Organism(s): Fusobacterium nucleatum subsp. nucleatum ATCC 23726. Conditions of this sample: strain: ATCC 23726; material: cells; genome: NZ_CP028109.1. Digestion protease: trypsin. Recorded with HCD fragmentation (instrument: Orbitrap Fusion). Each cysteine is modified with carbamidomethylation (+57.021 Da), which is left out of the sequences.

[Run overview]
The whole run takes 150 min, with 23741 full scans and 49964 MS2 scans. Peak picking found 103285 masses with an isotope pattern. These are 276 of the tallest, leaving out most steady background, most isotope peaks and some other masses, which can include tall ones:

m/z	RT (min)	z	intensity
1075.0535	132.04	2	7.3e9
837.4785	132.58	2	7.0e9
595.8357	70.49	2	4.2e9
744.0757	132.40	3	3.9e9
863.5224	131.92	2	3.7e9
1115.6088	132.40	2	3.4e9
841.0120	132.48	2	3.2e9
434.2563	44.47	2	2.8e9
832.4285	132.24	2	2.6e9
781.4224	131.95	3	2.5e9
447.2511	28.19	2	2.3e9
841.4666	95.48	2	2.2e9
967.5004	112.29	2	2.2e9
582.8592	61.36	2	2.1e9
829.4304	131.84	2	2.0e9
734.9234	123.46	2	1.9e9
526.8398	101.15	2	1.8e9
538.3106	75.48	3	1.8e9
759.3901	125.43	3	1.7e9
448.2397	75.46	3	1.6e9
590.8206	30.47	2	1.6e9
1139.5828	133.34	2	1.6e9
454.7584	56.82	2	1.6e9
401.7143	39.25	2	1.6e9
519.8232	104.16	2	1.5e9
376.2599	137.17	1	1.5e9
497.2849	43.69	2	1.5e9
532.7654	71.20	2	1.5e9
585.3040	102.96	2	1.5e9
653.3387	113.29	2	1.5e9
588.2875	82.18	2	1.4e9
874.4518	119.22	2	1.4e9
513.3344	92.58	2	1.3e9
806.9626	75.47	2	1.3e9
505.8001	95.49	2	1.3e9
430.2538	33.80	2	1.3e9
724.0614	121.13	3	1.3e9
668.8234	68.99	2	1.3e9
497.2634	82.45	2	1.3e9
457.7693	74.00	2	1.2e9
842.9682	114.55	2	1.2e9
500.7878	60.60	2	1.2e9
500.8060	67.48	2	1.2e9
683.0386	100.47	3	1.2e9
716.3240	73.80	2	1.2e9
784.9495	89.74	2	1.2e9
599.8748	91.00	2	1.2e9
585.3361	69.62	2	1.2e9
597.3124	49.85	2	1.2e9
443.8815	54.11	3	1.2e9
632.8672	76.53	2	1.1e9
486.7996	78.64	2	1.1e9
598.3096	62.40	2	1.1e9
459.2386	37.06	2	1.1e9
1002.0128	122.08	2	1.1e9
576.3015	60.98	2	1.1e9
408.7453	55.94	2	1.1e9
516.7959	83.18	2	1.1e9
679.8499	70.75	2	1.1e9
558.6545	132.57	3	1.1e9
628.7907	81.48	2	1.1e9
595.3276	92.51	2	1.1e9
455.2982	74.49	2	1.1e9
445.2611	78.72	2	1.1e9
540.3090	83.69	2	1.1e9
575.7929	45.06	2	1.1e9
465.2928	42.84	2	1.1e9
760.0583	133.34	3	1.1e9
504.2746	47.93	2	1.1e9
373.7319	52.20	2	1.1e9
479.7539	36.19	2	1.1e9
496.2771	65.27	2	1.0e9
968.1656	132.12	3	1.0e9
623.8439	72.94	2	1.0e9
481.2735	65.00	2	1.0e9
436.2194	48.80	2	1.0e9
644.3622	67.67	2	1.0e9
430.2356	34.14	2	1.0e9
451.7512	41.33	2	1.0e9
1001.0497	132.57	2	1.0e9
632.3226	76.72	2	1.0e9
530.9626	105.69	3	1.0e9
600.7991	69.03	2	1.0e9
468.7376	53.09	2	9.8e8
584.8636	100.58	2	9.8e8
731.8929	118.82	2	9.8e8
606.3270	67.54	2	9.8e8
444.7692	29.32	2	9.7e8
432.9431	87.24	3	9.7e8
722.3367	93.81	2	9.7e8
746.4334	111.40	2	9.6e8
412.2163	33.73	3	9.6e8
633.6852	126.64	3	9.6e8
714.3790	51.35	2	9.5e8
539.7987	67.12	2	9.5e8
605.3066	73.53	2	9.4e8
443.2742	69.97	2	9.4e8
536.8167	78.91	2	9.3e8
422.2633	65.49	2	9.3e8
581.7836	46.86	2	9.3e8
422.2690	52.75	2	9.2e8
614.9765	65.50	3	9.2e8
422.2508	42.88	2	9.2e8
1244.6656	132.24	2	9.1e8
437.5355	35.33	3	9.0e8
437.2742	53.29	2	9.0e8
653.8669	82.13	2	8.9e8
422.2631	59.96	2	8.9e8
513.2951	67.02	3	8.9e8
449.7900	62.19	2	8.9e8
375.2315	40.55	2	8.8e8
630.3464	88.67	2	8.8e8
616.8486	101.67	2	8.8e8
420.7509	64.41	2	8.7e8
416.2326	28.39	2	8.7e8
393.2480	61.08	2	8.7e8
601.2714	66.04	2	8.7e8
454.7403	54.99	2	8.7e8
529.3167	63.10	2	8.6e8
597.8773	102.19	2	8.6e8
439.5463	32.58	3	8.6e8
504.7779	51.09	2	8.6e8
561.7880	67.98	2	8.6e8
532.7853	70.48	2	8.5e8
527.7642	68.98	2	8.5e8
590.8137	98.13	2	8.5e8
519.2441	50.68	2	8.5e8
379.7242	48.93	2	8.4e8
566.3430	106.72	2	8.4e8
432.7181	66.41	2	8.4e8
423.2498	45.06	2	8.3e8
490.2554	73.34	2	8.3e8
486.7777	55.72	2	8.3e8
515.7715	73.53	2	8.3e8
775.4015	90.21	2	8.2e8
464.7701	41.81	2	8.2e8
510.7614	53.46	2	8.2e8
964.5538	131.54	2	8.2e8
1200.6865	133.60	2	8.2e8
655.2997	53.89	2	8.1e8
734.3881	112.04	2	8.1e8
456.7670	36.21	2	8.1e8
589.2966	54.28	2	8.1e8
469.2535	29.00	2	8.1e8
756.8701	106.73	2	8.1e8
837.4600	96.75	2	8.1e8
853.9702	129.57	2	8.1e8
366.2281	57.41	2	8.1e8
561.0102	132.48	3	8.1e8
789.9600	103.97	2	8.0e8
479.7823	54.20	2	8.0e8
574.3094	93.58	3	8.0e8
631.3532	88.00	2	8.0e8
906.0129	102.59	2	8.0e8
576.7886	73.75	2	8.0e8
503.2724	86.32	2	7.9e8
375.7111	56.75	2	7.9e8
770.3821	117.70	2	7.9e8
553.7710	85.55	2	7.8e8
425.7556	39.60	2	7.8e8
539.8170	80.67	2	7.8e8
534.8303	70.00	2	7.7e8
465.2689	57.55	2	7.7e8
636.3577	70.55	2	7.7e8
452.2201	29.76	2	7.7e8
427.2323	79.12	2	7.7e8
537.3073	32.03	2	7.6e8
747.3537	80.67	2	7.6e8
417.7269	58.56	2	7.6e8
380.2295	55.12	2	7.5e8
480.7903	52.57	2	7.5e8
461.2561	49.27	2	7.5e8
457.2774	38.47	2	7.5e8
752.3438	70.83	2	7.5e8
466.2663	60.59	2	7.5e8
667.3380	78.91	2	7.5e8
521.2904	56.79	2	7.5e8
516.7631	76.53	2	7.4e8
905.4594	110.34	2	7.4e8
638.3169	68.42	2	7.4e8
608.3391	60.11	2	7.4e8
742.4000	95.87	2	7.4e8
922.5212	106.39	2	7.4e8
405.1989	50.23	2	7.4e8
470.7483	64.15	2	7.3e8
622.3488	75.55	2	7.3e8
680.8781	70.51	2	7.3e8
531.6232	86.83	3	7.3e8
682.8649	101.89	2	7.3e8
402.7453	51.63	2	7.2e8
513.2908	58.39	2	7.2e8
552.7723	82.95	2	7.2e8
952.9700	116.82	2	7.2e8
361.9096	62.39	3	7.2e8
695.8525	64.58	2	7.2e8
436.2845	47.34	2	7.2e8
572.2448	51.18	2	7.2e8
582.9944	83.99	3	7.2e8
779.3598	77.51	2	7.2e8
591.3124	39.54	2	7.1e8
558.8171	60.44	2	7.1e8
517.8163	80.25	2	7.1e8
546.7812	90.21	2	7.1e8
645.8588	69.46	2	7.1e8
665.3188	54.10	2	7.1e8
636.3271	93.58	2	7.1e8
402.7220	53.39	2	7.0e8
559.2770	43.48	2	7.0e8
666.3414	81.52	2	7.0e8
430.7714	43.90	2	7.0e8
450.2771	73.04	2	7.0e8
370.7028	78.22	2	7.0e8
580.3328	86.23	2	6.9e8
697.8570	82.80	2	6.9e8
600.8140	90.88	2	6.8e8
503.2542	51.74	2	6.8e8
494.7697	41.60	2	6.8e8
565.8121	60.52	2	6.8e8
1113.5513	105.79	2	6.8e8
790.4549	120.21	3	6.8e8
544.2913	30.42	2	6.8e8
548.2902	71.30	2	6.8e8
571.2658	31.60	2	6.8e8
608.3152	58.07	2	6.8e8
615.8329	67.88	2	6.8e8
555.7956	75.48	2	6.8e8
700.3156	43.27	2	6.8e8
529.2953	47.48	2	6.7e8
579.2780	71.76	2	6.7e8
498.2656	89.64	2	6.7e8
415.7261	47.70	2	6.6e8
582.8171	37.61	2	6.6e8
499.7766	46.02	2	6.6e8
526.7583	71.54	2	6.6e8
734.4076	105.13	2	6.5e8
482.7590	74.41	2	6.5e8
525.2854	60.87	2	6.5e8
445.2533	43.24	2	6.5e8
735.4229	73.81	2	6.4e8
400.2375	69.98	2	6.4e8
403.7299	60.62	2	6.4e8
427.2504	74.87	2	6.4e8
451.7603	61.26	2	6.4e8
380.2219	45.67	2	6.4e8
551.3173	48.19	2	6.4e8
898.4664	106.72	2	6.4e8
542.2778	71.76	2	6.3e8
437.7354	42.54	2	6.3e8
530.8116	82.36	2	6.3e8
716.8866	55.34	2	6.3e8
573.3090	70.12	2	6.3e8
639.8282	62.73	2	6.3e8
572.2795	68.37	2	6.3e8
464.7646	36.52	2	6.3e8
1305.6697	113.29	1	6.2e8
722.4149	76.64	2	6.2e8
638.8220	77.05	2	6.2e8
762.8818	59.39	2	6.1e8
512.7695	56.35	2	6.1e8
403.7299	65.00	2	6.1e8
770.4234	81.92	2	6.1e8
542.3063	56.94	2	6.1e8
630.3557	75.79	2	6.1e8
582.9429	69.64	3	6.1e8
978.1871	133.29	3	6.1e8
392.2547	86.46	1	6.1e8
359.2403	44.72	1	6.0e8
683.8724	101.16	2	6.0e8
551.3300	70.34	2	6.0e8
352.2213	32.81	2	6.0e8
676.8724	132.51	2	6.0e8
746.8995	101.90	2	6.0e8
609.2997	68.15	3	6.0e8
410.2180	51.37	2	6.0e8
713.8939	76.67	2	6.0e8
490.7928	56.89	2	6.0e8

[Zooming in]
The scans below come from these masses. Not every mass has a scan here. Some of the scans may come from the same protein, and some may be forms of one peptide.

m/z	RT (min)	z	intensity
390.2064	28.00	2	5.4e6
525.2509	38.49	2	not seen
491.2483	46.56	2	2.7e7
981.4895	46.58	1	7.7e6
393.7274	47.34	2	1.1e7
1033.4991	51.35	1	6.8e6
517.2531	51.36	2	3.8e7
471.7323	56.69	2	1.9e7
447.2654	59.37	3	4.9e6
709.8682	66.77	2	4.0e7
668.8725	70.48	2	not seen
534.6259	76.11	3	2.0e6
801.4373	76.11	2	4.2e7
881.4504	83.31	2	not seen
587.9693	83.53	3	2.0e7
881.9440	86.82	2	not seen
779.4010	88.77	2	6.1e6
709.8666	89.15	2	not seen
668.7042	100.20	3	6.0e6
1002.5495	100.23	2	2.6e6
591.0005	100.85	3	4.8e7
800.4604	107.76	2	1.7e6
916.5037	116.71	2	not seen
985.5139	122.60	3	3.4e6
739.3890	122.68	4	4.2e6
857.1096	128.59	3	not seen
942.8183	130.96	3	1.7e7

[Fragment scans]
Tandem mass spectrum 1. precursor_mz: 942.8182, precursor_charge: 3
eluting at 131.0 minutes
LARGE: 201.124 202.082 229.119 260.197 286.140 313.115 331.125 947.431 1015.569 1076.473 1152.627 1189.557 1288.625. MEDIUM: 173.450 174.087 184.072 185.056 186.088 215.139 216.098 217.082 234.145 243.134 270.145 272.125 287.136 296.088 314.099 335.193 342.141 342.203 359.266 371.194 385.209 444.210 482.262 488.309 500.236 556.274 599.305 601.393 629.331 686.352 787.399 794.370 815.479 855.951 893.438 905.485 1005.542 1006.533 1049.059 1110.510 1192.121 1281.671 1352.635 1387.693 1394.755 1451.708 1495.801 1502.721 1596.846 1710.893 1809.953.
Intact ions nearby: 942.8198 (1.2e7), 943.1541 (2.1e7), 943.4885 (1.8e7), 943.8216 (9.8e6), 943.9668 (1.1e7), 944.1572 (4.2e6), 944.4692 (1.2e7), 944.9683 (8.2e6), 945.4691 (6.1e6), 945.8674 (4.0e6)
Shortlist: {"NSEITNASSIVNTTLEHGEEVLEVIK": 0.99}
Fragment assignments: a(2) 174.087; b(2)-H2O 184.072; b(2)-NH3 185.056; NA internal 186.088; SI internal 201.124; b(2) 202.082; IT internal 215.139; TN internal 216.098; SE internal 217.082; EV internal 229.119; EI internal 243.134; y(2) 260.197; TNA internal 287.136; b(3)-H2O 313.115; b(3)-NH3 314.099; b(3) 331.125; EVL internal 342.203; y(3) 359.266; b(4) 444.210; y(4) 488.309; y(5) 601.393; y(15)++ 855.951; y(16)++ 905.485; y(18)++ 1005.542; y(9) 1015.569; y(19)++ 1049.059; y(10) 1152.627; y(22)++ 1192.121; y(11) 1281.671; y(12) 1394.755; y(13) 1495.801; y(14) 1596.846; y(15) 1710.893; y(16) 1809.953

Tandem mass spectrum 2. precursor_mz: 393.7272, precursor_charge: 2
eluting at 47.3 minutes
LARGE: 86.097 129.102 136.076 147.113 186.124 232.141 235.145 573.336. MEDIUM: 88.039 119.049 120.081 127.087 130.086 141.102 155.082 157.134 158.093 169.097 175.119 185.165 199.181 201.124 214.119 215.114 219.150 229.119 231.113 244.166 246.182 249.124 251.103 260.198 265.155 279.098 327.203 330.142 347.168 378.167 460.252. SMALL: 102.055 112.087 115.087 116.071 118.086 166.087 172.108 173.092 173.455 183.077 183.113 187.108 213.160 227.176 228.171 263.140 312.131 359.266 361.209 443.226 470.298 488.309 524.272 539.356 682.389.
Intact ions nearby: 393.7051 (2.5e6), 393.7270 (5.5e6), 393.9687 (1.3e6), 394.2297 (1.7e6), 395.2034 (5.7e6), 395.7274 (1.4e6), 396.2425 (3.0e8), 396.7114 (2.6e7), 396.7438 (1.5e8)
Shortlist: {"NVILDGR": 0.99}
Fragment assignments: immonium L/I 86.097; immonium D 88.039; immonium R-NH3 112.087; y(1)-NH3 158.093; y(1) 175.119; a(2) 186.124; b(2) 214.119; y(2)-NH3 215.114; y(2) 232.141; b(3) 327.203; y(3)-NH3 330.142; y(3) 347.168; y(4)-NH3 443.226; y(4) 460.252; y(5) 573.336

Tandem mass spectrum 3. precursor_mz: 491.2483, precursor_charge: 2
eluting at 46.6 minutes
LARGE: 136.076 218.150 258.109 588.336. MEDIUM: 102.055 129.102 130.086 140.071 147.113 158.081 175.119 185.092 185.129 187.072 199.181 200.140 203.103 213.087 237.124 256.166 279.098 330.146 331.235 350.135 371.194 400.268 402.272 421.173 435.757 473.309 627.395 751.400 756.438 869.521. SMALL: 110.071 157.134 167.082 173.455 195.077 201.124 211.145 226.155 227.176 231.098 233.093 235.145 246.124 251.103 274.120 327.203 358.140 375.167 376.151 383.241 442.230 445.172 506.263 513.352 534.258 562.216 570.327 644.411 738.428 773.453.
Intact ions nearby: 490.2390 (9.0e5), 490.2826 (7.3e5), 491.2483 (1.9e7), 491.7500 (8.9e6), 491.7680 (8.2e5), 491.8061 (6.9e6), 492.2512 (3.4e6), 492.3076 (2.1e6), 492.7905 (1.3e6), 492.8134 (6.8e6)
Shortlist: {"ETYDAALAK": 0.99}
Fragment assignments: a(1) 102.055; y(1)-H2O 129.102; y(1)-NH3 130.086; immonium Y 136.076; y(1) 147.113; AL-CO internal 157.134; AL internal 185.129; DA internal 187.072; y(2)-H2O 200.140; y(2)-NH3 201.124; a(2) 203.103; b(2)-H2O 213.087; y(2) 218.150; b(2) 231.098; YD-CO internal 251.103; AAL internal 256.166; DAA internal 258.109; YD internal 279.098; AALA internal 327.203; y(3) 331.235; YDA internal 350.135; DAAL internal 371.194; b(3)-H2O 376.151; y(4) 402.272; YDAA internal 421.173; y(5) 473.309; b(5)-H2O 562.216; y(6)-H2O 570.327; y(6) 588.336; y(7) 751.400

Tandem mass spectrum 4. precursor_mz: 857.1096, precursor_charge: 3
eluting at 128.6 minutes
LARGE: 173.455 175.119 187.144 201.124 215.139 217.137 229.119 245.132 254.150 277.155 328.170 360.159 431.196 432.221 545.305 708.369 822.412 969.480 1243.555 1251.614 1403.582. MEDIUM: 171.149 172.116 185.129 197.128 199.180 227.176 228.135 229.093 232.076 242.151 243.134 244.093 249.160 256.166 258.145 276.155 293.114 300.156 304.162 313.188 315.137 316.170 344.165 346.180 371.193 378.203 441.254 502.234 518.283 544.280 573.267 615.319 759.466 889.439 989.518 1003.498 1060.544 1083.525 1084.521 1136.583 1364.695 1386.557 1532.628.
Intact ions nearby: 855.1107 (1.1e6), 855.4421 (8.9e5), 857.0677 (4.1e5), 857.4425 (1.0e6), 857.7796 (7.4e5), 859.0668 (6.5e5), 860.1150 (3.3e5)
Shortlist: {"MITLYLLENNIDFDDLKEIEK": 0.90}
Fragment assignments: a(2) 217.137; b(2) 245.132; y(2)-H2O 258.145; y(2) 276.155; b(3)-H2O 328.170; b(3) 346.180; b(4)-H2O 441.254; y(4) 518.283; y(6) 759.466; y(8) 989.518; y(9) 1136.583; y(10) 1251.614; y(11) 1364.695

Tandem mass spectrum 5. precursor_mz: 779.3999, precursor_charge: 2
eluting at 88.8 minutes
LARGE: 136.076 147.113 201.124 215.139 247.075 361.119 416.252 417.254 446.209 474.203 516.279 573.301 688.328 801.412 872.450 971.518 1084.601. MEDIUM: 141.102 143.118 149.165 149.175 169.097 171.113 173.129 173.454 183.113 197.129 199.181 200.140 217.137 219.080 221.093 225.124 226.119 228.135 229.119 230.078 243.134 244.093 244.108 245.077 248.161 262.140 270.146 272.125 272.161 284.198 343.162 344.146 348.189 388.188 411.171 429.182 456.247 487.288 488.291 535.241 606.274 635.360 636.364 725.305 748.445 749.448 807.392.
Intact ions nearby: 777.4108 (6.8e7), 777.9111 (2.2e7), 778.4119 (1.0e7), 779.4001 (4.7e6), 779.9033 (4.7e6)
Shortlist: {"MDNIIVAIDGPAGSGK": 0.50, "MDNLIVAIDGPAGSGK": 0.50}
Leucine and isoleucine cannot be told apart here.
Fragment assignments (top candidate): y(1) 147.113; a(2) 219.080; GPA internal 226.119; b(2) 247.075; IVA internal 284.198; DNI internal 343.162; y(4) 348.189; b(3) 361.119; a(4) 446.209; DNII internal 456.247; b(4) 474.203; y(6) 516.279; y(7) 573.301; y(8) 688.328; y(9) 801.412; y(10) 872.450; y(11) 971.518; y(12) 1084.601

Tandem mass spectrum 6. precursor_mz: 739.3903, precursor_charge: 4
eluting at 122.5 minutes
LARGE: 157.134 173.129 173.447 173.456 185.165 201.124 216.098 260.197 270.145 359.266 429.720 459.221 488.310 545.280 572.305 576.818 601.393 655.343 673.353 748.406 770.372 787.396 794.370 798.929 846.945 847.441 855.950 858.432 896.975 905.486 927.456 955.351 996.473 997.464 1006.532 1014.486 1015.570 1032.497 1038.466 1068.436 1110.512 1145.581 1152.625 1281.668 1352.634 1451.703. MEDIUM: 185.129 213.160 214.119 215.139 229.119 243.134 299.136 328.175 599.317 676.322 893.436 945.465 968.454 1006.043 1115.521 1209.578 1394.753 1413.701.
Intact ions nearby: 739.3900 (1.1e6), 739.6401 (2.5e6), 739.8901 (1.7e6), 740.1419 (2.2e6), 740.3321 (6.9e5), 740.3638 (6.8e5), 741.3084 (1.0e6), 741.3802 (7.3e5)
Compared with scan 1, this peptide measures about 128.10 Da heavier. Shared peaks include that scan's y(4), y(5), y(9), y(10), y(11), y(12), y(15)++ and y(16)++. Moved by the same mass: scan 1's b(3) to 459.221 (b(4) here), b(4) to 572.305 (b(5) here).
Shortlist: {"KNSEITNASSIVNTTLEHGEEVLEVIK": 0.99}
Fragment assignments: SI-CO internal 173.129; IV-CO internal 185.165; SI internal 201.124; IV internal 213.160; VN internal 214.119; IT internal 215.139; TN internal 216.098; EV internal 229.119; EI internal 243.134; y(2) 260.197; b(6)-H2O++ 328.175; y(3) 359.266; b(8)++ 429.720; b(4) 459.221; y(4) 488.310; b(5) 572.305; y(10)++ 576.818; y(5) 601.393; b(6)-H2O 655.343; b(6) 673.353; y(13)++ 748.406; b(7)-NH3 770.372; b(7) 787.396; y(14)++ 798.929; y(15)-H2O++ 846.945; y(15)-NH3++ 847.441; y(15)++ 855.950; b(8) 858.432; y(16)-NH3++ 896.975; y(16)++ 905.486; b(9)-H2O 927.456; b(9) 945.465; b(10)-H2O 1014.486; y(9) 1015.570; b(10) 1032.497; b(11) 1145.581; y(10) 1152.625; y(11) 1281.668; y(12) 1394.753

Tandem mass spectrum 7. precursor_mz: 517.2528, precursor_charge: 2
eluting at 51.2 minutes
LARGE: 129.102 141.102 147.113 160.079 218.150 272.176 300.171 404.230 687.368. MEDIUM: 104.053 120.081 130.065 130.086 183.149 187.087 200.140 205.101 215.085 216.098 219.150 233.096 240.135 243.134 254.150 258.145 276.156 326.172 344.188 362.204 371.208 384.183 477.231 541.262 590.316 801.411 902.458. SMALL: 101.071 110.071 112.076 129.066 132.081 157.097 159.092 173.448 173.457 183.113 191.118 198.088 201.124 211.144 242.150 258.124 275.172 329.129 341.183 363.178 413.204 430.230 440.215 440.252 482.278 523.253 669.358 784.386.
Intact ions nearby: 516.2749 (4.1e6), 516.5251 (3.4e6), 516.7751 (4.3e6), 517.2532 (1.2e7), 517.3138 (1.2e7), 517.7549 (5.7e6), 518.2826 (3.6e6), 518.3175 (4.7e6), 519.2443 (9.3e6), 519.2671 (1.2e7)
Shortlist: {"MTNPLDSQK": 0.99}
Fragment assignments: immonium Q 101.071; immonium M 104.053; y(1)-H2O 129.102; y(1)-NH3 130.086; y(1) 147.113; a(2) 205.101; b(2)-H2O 215.085; b(2) 233.096; y(2)-NH3 258.145; y(2) 275.172; PLD internal 326.172; b(3)-H2O 329.129; y(6)++ 344.188; y(3) 362.204; PLDS internal 413.204; NPLD internal 440.215; y(4) 477.231; PLDSQ internal 541.262; y(5) 590.316; y(6)-H2O 669.358; y(6) 687.368; y(7)-NH3 784.386; y(7) 801.411; y(8) 902.458

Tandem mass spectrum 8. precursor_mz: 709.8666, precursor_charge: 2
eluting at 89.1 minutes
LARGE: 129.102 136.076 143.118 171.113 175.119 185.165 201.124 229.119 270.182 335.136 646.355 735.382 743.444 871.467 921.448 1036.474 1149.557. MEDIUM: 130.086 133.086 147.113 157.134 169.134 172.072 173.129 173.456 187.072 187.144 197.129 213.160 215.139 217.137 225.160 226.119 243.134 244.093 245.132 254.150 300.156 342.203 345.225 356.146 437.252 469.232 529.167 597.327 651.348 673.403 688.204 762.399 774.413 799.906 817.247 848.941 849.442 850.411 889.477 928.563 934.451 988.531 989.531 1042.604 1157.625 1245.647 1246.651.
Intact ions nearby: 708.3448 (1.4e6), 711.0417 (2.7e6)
Shortlist: {"VAVLDADFQDAVR": 0.99}
Fragment assignments: a(2) 143.118; b(2) 171.113; y(1) 175.119; b(3) 270.182; LDA internal 300.156; y(3) 345.225; y(6) 735.382; y(7) 850.411; y(8) 921.448; y(9) 1036.474; y(10) 1149.557

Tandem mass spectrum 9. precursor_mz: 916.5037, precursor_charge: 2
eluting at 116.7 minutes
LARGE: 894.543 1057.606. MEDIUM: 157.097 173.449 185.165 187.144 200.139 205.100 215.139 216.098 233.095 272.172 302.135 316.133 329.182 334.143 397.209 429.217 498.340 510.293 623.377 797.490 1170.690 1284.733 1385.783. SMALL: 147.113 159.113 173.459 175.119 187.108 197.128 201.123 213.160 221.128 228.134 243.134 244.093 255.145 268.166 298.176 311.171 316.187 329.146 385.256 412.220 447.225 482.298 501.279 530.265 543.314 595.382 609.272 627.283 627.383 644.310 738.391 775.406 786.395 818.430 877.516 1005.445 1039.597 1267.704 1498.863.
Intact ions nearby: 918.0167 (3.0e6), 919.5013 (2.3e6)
Shortlist: {"TMTLTNLYPGIEILPR": 0.99}
Fragment assignments: y(1) 175.119; TL-CO internal 187.144; TL-H2O internal 197.128; NL-CO internal 200.139; a(2) 205.100; TL internal 215.139; TN internal 216.098; NL internal 228.134; b(2) 233.095; IE internal 243.134; y(2)-NH3 255.145; PGI internal 268.166; y(2) 272.172; TLT-H2O internal 298.176; LTN-H2O internal 311.171; b(3)-H2O 316.133; TLT internal 316.187; LTN internal 329.182; b(3) 334.143; y(3) 385.256; PGIE internal 397.209; b(4)-H2O 429.217; b(4) 447.225; y(4) 498.340; PGIEI internal 510.293; b(5)-H2O 530.265; PGIEIL internal 623.377; y(5) 627.383; b(6)-H2O 644.310; b(7) 775.406; y(7) 797.490; y(8)-NH3 877.516; y(8) 894.543; y(9)-H2O 1039.597; y(9) 1057.606; y(10) 1170.690; y(11)-NH3 1267.704; y(11) 1284.733; y(12) 1385.783; y(13) 1498.863

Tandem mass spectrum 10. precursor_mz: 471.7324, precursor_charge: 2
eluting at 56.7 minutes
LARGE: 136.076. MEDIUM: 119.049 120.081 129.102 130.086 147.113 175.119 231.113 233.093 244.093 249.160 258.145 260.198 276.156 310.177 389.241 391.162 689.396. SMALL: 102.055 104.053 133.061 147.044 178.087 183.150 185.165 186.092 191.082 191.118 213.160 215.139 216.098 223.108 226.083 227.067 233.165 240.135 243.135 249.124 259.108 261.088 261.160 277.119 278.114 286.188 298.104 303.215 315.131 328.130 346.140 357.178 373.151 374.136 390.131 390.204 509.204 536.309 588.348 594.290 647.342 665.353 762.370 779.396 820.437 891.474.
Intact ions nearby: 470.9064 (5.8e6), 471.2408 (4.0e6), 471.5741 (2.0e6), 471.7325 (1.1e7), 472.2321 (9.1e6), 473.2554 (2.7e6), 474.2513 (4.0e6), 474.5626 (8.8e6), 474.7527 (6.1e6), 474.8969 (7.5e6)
Shortlist: {"YNEFLEK": 0.99}
Fragment assignments: immonium E 102.055; immonium F 120.081; y(1)-H2O 129.102; y(1)-NH3 130.086; immonium Y 136.076; y(1) 147.113; LE-CO internal 215.139; NE-CO internal 216.098; NE-H2O internal 226.083; FL-CO internal 233.165; LE internal 243.135; NE internal 244.093; EF-CO internal 249.124; y(2)-H2O 258.145; EF-H2O internal 259.108; b(2)-NH3 261.088; FL internal 261.160; y(2) 276.156; EF internal 277.119; b(2) 278.114; NEF-H2O internal 373.151; y(3) 389.241; b(3)-NH3 390.131; y(6)++ 390.204; NEF internal 391.162; y(4) 536.309; y(5)-H2O 647.342; y(5) 665.353; y(6)-NH3 762.370; y(6) 779.396

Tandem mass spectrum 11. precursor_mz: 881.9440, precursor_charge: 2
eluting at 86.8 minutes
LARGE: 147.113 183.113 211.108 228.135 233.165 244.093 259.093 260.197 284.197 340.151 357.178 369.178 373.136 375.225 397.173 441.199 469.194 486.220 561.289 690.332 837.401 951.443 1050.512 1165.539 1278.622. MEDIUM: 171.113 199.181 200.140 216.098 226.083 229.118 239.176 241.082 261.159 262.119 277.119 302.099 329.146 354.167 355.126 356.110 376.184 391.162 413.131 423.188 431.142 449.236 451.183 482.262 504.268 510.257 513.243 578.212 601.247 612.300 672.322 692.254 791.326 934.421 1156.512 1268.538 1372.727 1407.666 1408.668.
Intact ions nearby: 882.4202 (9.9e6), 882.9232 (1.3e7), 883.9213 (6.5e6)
Shortlist: {"IGLIVGSFGQDYHN[Deamidated]NK": 0.40, "IGLIVGSFGQDYHNN[Deamidated]K": 0.10}
The site of the modification is ambiguous.
Fragment assignments (top candidate): y(1) 147.113; b(2) 171.113; y(2) 261.159; b(3) 284.197; y(3) 376.184; y(4) 513.243; y(6) 791.326

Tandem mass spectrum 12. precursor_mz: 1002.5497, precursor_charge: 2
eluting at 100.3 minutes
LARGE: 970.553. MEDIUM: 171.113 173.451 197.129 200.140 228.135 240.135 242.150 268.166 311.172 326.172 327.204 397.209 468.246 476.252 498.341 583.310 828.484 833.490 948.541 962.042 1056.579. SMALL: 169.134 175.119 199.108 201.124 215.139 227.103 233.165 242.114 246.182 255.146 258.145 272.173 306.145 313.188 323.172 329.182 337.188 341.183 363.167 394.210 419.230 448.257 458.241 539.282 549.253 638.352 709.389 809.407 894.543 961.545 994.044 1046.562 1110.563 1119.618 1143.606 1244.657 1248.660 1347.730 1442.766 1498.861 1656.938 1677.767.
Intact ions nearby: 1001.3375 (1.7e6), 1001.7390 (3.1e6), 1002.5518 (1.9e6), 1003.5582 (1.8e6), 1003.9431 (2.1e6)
Relative to scan 9, this peptide measures about 172.09 Da heavier. Recurring here: scan 9's y(1), y(2), y(4), y(8) and y(13).
Shortlist: {"RTM[Oxidation]TLTNLYPGIEILPR": 0.90}
Fragment assignments: y(1) 175.119; y(2)-NH3 255.146; y(2) 272.173; y(4) 498.341; y(8) 894.543; precursor-CH4SO++ 970.553; precursor-NH3++ 994.044; b(9)-CH4SO 1046.562; b(9) 1110.563; b(13)-CH4SO 1442.766; y(13) 1498.861

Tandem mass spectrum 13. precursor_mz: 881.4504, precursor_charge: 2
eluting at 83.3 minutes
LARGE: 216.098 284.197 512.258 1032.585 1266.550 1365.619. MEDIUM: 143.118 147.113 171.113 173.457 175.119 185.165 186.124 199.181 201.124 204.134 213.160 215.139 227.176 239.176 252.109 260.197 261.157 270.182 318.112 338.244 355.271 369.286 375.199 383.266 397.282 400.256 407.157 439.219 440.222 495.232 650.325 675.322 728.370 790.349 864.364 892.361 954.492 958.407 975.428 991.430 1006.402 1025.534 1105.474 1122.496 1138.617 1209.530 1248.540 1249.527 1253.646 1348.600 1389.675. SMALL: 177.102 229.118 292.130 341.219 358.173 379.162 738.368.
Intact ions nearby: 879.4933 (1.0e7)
Shortlist: {"IGLIVGSFGQDYHNNK": 0.99}
Fragment assignments: a(2) 143.118; y(1) 147.113; b(2) 171.113; IV-CO internal 185.165; LI-CO internal 199.181; IV internal 213.160; LI internal 227.176; HN internal 252.109; y(2) 261.157; IVG internal 270.182; b(3) 284.197; GSF internal 292.130; y(3)-NH3 358.173; a(4) 369.286; y(3) 375.199; GLIV internal 383.266; b(4) 397.282; QDY internal 407.157; y(4)-NH3 495.232; y(4) 512.258; y(5) 675.322; y(6) 790.349; y(8)-NH3 958.407; y(8) 975.428; y(9)-NH3 1105.474; y(9) 1122.496; y(10) 1209.530; y(11)-H2O 1248.540; y(11)-NH3 1249.527; y(11) 1266.550; y(12)-NH3 1348.600; y(12) 1365.619

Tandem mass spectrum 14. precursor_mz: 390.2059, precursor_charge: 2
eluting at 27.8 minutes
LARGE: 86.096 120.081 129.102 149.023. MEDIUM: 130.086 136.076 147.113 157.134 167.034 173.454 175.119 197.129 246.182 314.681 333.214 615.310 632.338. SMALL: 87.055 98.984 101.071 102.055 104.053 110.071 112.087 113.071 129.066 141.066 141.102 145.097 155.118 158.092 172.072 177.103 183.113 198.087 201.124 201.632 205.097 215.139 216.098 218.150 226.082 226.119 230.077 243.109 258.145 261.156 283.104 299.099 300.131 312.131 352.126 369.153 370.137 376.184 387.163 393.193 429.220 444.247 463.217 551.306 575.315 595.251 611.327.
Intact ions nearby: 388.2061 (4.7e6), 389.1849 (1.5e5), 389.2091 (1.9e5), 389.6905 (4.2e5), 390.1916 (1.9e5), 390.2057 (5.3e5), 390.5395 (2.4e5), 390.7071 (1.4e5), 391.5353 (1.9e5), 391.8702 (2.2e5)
Shortlist: {"FGNQSVK": 0.99}
Fragment assignments: immonium N 87.055; immonium Q 101.071; immonium F 120.081; y(1)-H2O 129.102; y(1)-NH3 130.086; y(1) 147.113; a(2) 177.103; b(2) 205.097; y(2) 246.182; GNQ internal 300.131; y(3) 333.214; GNQS internal 387.163; y(4)-NH3 444.247; y(5) 575.315; y(6)-NH3 615.310; y(6) 632.338

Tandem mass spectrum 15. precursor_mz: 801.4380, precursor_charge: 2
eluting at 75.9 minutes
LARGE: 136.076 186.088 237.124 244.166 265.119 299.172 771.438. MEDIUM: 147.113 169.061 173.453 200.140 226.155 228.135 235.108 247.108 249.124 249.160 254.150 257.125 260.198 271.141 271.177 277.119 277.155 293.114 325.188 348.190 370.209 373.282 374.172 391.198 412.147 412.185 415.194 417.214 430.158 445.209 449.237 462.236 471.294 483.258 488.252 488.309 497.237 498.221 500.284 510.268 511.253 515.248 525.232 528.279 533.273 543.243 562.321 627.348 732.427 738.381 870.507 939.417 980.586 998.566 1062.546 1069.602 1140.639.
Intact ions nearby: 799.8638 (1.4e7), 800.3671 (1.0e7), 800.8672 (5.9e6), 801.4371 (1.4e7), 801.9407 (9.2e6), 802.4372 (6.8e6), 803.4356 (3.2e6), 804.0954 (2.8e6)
Shortlist: {"ANLYAAQVGSGVNIPK": 0.99}
Fragment assignments: immonium Y 136.076; y(1) 147.113; b(2)-NH3 169.061; b(2) 186.088; NL-CO internal 200.140; y(2)-H2O 226.155; NL internal 228.135; YA internal 235.108; y(2) 244.166; LY-CO internal 249.160; AAQ internal 271.141; a(3) 271.177; LY internal 277.155; b(3) 299.172; NIP internal 325.188; LYA internal 348.190; AAQV internal 370.209; NLY internal 391.198; b(4)-NH3 445.209; b(4) 462.236; y(4) 471.294; b(5) 533.273; y(8) 771.438; y(9) 870.507; y(10) 998.566; y(11) 1069.602; y(12) 1140.639

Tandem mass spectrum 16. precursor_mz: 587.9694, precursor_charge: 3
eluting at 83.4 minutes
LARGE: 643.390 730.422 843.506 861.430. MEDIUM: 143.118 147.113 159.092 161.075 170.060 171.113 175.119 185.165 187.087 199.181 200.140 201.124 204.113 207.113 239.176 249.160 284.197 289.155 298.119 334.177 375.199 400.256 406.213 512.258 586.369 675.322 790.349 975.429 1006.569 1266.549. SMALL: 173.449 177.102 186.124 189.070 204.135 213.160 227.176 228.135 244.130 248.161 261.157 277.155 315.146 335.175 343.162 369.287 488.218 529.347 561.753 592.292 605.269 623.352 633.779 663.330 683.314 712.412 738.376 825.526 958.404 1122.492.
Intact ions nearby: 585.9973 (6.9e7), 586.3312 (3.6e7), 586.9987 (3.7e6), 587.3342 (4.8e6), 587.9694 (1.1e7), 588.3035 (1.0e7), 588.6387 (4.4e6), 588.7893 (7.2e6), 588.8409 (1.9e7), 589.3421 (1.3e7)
The same neutral mass as scan 13, in a different charge state and at about the same time. Shared peaks include scan 13's y(2), y(3), y(4), y(5), y(6), y(8), y(9) and y(11).
Shortlist: {"IGLIVGSFGQDYHNNK": 0.99}
Fragment assignments: a(2) 143.118; y(1) 147.113; b(2) 171.113; y(2)-NH3 244.130; y(2) 261.157; b(3) 284.197; y(3) 375.199; y(8)++ 488.218; y(4) 512.258; y(9)++ 561.753; y(10)++ 605.269; y(11)++ 633.779; y(5) 675.322; y(12)++ 683.314; y(6) 790.349; y(8)-NH3 958.404; y(8) 975.429; y(9) 1122.492; y(11) 1266.549

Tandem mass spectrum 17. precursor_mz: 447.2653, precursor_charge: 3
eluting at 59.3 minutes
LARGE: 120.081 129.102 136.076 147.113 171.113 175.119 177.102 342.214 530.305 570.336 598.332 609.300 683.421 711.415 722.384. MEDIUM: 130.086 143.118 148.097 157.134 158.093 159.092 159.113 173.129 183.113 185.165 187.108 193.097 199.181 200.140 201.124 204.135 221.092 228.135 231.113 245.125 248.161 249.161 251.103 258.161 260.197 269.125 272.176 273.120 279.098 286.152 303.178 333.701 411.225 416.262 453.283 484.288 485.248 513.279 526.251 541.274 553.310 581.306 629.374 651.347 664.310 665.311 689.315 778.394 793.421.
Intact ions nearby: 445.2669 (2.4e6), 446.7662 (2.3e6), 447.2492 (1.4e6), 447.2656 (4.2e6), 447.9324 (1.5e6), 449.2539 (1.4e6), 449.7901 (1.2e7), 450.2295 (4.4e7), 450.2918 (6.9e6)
Shortlist: {"IVRDNLVNLQR": 0.99}
Fragment assignments: y(1)-NH3 158.093; y(1) 175.119; a(2) 185.165; y(2)-NH3 286.152; y(2) 303.178; y(3) 416.262; b(4) 484.288; VRDN internal 485.248; y(4)-NH3 513.279; y(4) 530.305; a(5) 570.336; b(5)-NH3 581.306; b(5) 598.332; y(5) 629.374; a(6) 683.421; b(6) 711.415

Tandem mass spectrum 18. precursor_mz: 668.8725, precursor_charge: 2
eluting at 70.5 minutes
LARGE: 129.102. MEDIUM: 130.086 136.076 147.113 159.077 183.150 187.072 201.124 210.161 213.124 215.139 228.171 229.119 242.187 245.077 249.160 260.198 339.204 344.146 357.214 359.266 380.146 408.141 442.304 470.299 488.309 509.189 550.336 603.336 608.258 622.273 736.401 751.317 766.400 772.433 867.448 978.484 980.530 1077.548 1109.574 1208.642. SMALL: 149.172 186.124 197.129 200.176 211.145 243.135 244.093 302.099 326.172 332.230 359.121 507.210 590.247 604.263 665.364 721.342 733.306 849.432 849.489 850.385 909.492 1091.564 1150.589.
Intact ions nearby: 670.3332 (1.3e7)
Shortlist: {"KVEITYDEVLK": 0.99}
Fragment assignments: y(1)-H2O 129.102; y(1)-NH3 130.086; immonium Y 136.076; y(1) 147.113; a(2) 200.176; b(2)-H2O 210.161; b(2)-NH3 211.145; b(2) 228.171; y(2)-H2O 242.187; y(2) 260.198; b(3)-H2O 339.204; DEV internal 344.146; b(3) 357.214; y(3) 359.266; TYD internal 380.146; YDE internal 408.141; a(4) 442.304; b(4) 470.299; y(4) 488.309; YDEV internal 507.210; TYDE internal 509.189; y(5) 603.336; y(6) 766.400; b(7) 849.432; y(7) 867.448; b(8) 978.484; y(8) 980.530; b(9) 1077.548; y(9)-H2O 1091.564; y(9) 1109.574; y(10) 1208.642
Probable second peptide in the scan: DAGDELADFAGKK (2+), giving b(2) 187.072; b(3) 244.093; y(3) 332.230; b(4) 359.121; y(5) 550.336; y(6) 665.364; y(7) 736.401; y(8) 849.489

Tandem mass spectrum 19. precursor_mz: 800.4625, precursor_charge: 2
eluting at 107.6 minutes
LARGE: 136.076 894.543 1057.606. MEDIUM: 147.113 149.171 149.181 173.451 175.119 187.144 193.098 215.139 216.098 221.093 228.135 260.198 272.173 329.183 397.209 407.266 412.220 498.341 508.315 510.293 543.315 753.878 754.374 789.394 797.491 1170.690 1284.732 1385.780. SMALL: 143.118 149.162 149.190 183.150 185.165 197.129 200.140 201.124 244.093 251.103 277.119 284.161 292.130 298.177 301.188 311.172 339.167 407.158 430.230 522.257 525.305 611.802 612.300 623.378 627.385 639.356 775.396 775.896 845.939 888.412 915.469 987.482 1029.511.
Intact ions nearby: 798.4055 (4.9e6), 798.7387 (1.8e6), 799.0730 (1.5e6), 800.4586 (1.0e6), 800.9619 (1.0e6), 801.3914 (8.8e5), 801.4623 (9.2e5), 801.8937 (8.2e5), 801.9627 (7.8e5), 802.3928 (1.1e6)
Against scan 9, the neutral mass is about 232.08 Da lighter. The peaks in common include scan 9's y(4), y(5), y(7), y(8), y(9), y(10), y(11) and y(12). Shifted by that mass: that scan's b(4) to 215.139 (b(2) here), b(7) to 543.315 (b(5) here).
Shortlist: {"TLTNLYPGIEILPR": 0.99}
Fragment assignments: immonium Y 136.076; y(1) 175.119; a(2) 187.144; b(2)-H2O 197.129; NL-CO internal 200.140; b(2) 215.139; TN internal 216.098; NL internal 228.135; y(2) 272.173; b(3)-H2O 298.177; LTN-H2O internal 311.172; LTN internal 329.183; PGIE internal 397.209; b(4)-H2O 412.220; b(4) 430.230; y(4) 498.341; PGIEI internal 510.293; b(5)-H2O 525.305; b(5) 543.315; PGIEIL internal 623.378; y(5) 627.385; y(7) 797.491; y(8) 894.543; y(9) 1057.606; y(10) 1170.690; y(11) 1284.732; y(12) 1385.780

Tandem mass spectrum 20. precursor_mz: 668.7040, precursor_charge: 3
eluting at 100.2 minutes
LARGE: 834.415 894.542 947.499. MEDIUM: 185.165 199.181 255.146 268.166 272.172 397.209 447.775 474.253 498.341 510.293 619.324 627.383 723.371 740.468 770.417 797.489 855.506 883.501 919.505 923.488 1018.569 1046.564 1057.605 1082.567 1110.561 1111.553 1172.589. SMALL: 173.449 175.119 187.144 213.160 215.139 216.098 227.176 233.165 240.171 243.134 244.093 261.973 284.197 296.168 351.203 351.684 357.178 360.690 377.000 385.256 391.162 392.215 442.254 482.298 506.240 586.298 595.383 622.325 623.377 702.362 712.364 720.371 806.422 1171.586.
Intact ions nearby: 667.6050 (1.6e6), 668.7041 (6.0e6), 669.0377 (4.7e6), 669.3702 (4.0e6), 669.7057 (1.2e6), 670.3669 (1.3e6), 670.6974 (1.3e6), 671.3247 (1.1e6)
The same neutral mass as scan 12, in a different charge state and at about the same time. The peaks in common include that scan's b(9), y(1), y(2), y(4) and y(8).
Shortlist: {"RTM[Oxidation]TLTNLYPGIEILPR": 0.99}
Fragment assignments: y(1) 175.119; TL-CO internal 187.144; IL-CO internal 199.181; TL internal 215.139; TN internal 216.098; IL internal 227.176; IE internal 243.134; y(2)-NH3 255.146; PGI internal 268.166; y(2) 272.172; b(6)-H2O++ 351.684; b(6)++ 360.690; y(3) 385.256; PGIE internal 397.209; y(8)++ 447.775; b(8)++ 474.253; y(4) 498.341; b(4) 506.240; PGIEI internal 510.293; b(5) 619.324; PGIEIL internal 623.377; y(5) 627.383; b(6)-H2O 702.362; b(6) 720.371; y(6) 740.468; b(7)-CH4SO 770.417; y(7) 797.489; a(7) 806.422; b(7) 834.415; b(8)-CH4SO 883.501; y(8) 894.542; a(8) 919.505; b(8) 947.499; b(9)-CH4SO 1046.564; y(9) 1057.605; a(9) 1082.567; b(9) 1110.561

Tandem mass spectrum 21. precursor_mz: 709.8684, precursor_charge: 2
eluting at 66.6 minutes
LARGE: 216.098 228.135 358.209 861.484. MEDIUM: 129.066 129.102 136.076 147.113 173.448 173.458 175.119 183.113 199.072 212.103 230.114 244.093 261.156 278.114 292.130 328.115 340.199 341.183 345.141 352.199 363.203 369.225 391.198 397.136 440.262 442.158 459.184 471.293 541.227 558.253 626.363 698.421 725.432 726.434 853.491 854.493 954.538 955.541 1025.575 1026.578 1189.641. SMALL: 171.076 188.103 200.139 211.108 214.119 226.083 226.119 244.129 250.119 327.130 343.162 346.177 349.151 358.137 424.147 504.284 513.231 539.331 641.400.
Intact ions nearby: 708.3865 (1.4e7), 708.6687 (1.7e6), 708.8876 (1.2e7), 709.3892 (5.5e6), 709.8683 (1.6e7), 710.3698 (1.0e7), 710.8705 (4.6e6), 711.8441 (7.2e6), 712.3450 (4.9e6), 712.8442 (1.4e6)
Shortlist: {"TNENVYGAVLPNK": 0.99}
Fragment assignments: GA internal 129.066; y(1)-H2O 129.102; immonium Y 136.076; y(1) 147.113; a(2) 188.103; b(2)-NH3 199.072; PN internal 212.103; NV internal 214.119; b(2) 216.098; NE-H2O internal 226.083; NE internal 244.093; y(2)-NH3 244.129; y(2) 261.156; YGA internal 292.130; b(3)-H2O 327.130; b(3)-NH3 328.115; y(3)-H2O 340.199; y(3)-NH3 341.183; ENV internal 343.162; b(3) 345.141; NEN internal 358.137; y(3) 358.209; b(4)-NH3 442.158; b(4) 459.184; y(4) 471.293; b(5)-NH3 541.227; b(5) 558.253; y(6) 641.400; y(7) 698.421; y(8) 861.484
Probable second peptide in the scan: INYATQVSVAPPR (2+), giving y(1) 175.119; b(2) 228.135; y(3) 369.225; b(3) 391.198; y(4) 440.262; y(5) 539.331; y(6) 626.363; y(7) 725.432; y(8) 853.491; y(9) 954.538; y(10) 1025.575

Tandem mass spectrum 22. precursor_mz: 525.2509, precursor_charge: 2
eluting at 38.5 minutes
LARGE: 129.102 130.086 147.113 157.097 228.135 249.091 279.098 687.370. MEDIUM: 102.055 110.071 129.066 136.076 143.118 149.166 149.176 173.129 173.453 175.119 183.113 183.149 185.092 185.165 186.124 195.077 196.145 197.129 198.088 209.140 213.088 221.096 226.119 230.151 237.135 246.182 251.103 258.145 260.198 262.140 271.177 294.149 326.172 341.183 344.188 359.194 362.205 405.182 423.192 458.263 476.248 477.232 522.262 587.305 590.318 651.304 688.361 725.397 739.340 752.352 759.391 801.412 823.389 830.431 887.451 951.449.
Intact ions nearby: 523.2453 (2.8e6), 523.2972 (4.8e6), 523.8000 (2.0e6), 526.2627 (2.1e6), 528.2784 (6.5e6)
Relative to scan 7, the neutral mass is about 16.00 Da heavier. The peaks in common include scan 7's y(1), y(3), y(4), y(5), y(6), y(6)++ and y(7). Shifted by that mass: scan 7's b(2) to 249.091.
Shortlist: {"M[Oxidation]TNPLDSQK": 0.99}
Fragment assignments: y(1)-H2O 129.102; y(1)-NH3 130.086; y(1) 147.113; b(2)-CH4SO 185.092; a(2) 221.096; b(2) 249.091; y(2)-NH3 258.145; PLD internal 326.172; y(6)++ 344.188; y(3) 362.205; y(4) 477.232; y(5) 590.318; y(6) 687.370; y(7) 801.412
Probable second peptide in the scan: VGAATEVEM[Oxidation]K (2+), giving b(2) 157.097; b(3) 228.135; y(2) 294.149; y(3) 423.192; y(4) 522.262; y(5) 651.304; y(6) 752.352; y(7) 823.389; y(9) 951.449

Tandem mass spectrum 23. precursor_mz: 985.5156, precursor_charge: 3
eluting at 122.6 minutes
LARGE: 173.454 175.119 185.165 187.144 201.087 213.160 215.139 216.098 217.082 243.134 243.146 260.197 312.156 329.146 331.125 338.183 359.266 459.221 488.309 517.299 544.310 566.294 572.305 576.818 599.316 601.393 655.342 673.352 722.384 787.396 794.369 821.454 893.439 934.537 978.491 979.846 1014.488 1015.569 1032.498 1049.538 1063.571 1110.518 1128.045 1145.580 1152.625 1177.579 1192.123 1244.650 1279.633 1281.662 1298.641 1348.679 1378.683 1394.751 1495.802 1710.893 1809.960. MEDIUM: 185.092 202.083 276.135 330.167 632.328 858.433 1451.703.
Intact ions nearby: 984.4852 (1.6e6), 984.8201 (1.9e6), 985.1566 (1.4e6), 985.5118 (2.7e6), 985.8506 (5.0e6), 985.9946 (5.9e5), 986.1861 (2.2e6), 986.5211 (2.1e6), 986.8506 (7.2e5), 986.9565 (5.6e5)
The same neutral mass as scan 6, at another charge and at about the same time. The peaks in common include scan 6's y(3), y(4), y(5), y(9), y(10), y(10)++, y(11) and y(12).
Shortlist: {"KNSEITNASSIVNTTLEHGEEVLEVIK": 0.99}
Fragment assignments: IV-CO internal 185.165; IT-CO internal 187.144; NS internal 202.083; IV internal 213.160; IT internal 215.139; TN internal 216.098; SE internal 217.082; EI internal 243.134; b(2) 243.146; y(2) 260.197; SEI-H2O internal 312.156; SEI internal 330.167; NSE internal 331.125; y(3) 359.266; b(4) 459.221; y(4) 488.309; a(5) 544.310; b(5) 572.305; y(10)++ 576.818; y(5) 601.393; y(11)-H2O++ 632.328; b(6)-H2O 655.342; b(6) 673.352; b(7) 787.396; b(8) 858.433; precursor-NH3+++ 979.846; b(10)-H2O 1014.488; y(9) 1015.569; b(10) 1032.498; b(21)++ 1128.045; b(11) 1145.580; y(10) 1152.625; b(22)++ 1177.579; y(22)++ 1192.123; b(12) 1244.650; y(11) 1281.662; b(24)++ 1298.641; y(12) 1394.751; y(13) 1495.802; y(15) 1710.893; y(16) 1809.960

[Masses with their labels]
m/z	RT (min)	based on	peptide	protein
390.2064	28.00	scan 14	FGNQSVK	Peptidase S8/S53 domain-containing protein (D5RB84)
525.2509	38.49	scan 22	M[Oxidation]TNPLDSQK	Peptidase S8/S53 domain-containing protein (D5RB84)
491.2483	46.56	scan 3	ETYDAALAK	Peptidase S8/S53 domain-containing protein (D5RB84)
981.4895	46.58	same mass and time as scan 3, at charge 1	ETYDAALAK	Peptidase S8/S53 domain-containing protein (D5RB84)
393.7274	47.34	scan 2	NVILDGR	cmk
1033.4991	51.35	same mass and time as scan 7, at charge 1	MTNPLDSQK	Peptidase S8/S53 domain-containing protein (D5RB84)
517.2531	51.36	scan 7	MTNPLDSQK	Peptidase S8/S53 domain-containing protein (D5RB84)
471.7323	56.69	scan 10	YNEFLEK	cmk
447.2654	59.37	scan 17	IVRDNLVNLQR	cmk
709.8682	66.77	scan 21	TNENVYGAVLPNK	Peptidase S8/S53 domain-containing protein (D5RB84)
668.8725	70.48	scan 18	KVEITYDEVLK	cmk
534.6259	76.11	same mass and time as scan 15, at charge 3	ANLYAAQVGSGVNIPK	Peptidase S8/S53 domain-containing protein (D5RB84)
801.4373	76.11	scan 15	ANLYAAQVGSGVNIPK	Peptidase S8/S53 domain-containing protein (D5RB84)
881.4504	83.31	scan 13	IGLIVGSFGQDYHNNK	Peptidase S8/S53 domain-containing protein (D5RB84)
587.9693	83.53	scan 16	IGLIVGSFGQDYHNNK	Peptidase S8/S53 domain-containing protein (D5RB84)
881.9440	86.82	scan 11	IGLIVGSFGQDYHN[Deamidated]NK (only a guess)	Peptidase S8/S53 domain-containing protein (D5RB84), if the peptide is right
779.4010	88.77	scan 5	MDNIIVAIDGPAGSGK (I or L uncertain)	cmk
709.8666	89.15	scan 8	VAVLDADFQDAVR	Peptidase S8/S53 domain-containing protein (D5RB84)
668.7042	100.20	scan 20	RTM[Oxidation]TLTNLYPGIEILPR	Peptidase S8/S53 domain-containing protein (D5RB84)
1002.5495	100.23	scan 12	RTM[Oxidation]TLTNLYPGIEILPR	Peptidase S8/S53 domain-containing protein (D5RB84)
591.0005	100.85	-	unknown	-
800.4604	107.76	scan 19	TLTNLYPGIEILPR	Peptidase S8/S53 domain-containing protein (D5RB84)
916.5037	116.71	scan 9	TMTLTNLYPGIEILPR	Peptidase S8/S53 domain-containing protein (D5RB84)
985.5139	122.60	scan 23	KNSEITNASSIVNTTLEHGEEVLEVIK	Peptidase S8/S53 domain-containing protein (D5RB84)
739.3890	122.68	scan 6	KNSEITNASSIVNTTLEHGEEVLEVIK	Peptidase S8/S53 domain-containing protein (D5RB84)
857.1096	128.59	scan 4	MITLYLLENNIDFDDLKEIEK	cmk (or a close relative)
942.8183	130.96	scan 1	NSEITNASSIVNTTLEHGEEVLEVIK	Peptidase S8/S53 domain-containing protein (D5RB84)

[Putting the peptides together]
- Scans 1, 3, 6, 7, 8, 9, 12, 13, 14, 15, 16, 19, 20, 21, 22 and 23: 12 peptides of Peptidase S8/S53 domain-containing protein (HMPREF0397_0469, D5RB84). These scans cover residues 94-102, 110-125, 149-161, 177-220 and 233-277 of its 700 residues. Scan 11 may belong here too.
- Scans 2, 4, 5, 10, 17 and 18: 6 peptides of Cytidylate kinase (cmk, Q8RII8). These scans cover residues 1-16, 40-60, 102-112, 119-125 and 153-170 of its 218 residues. 1 of the peptides could also come from a close relative.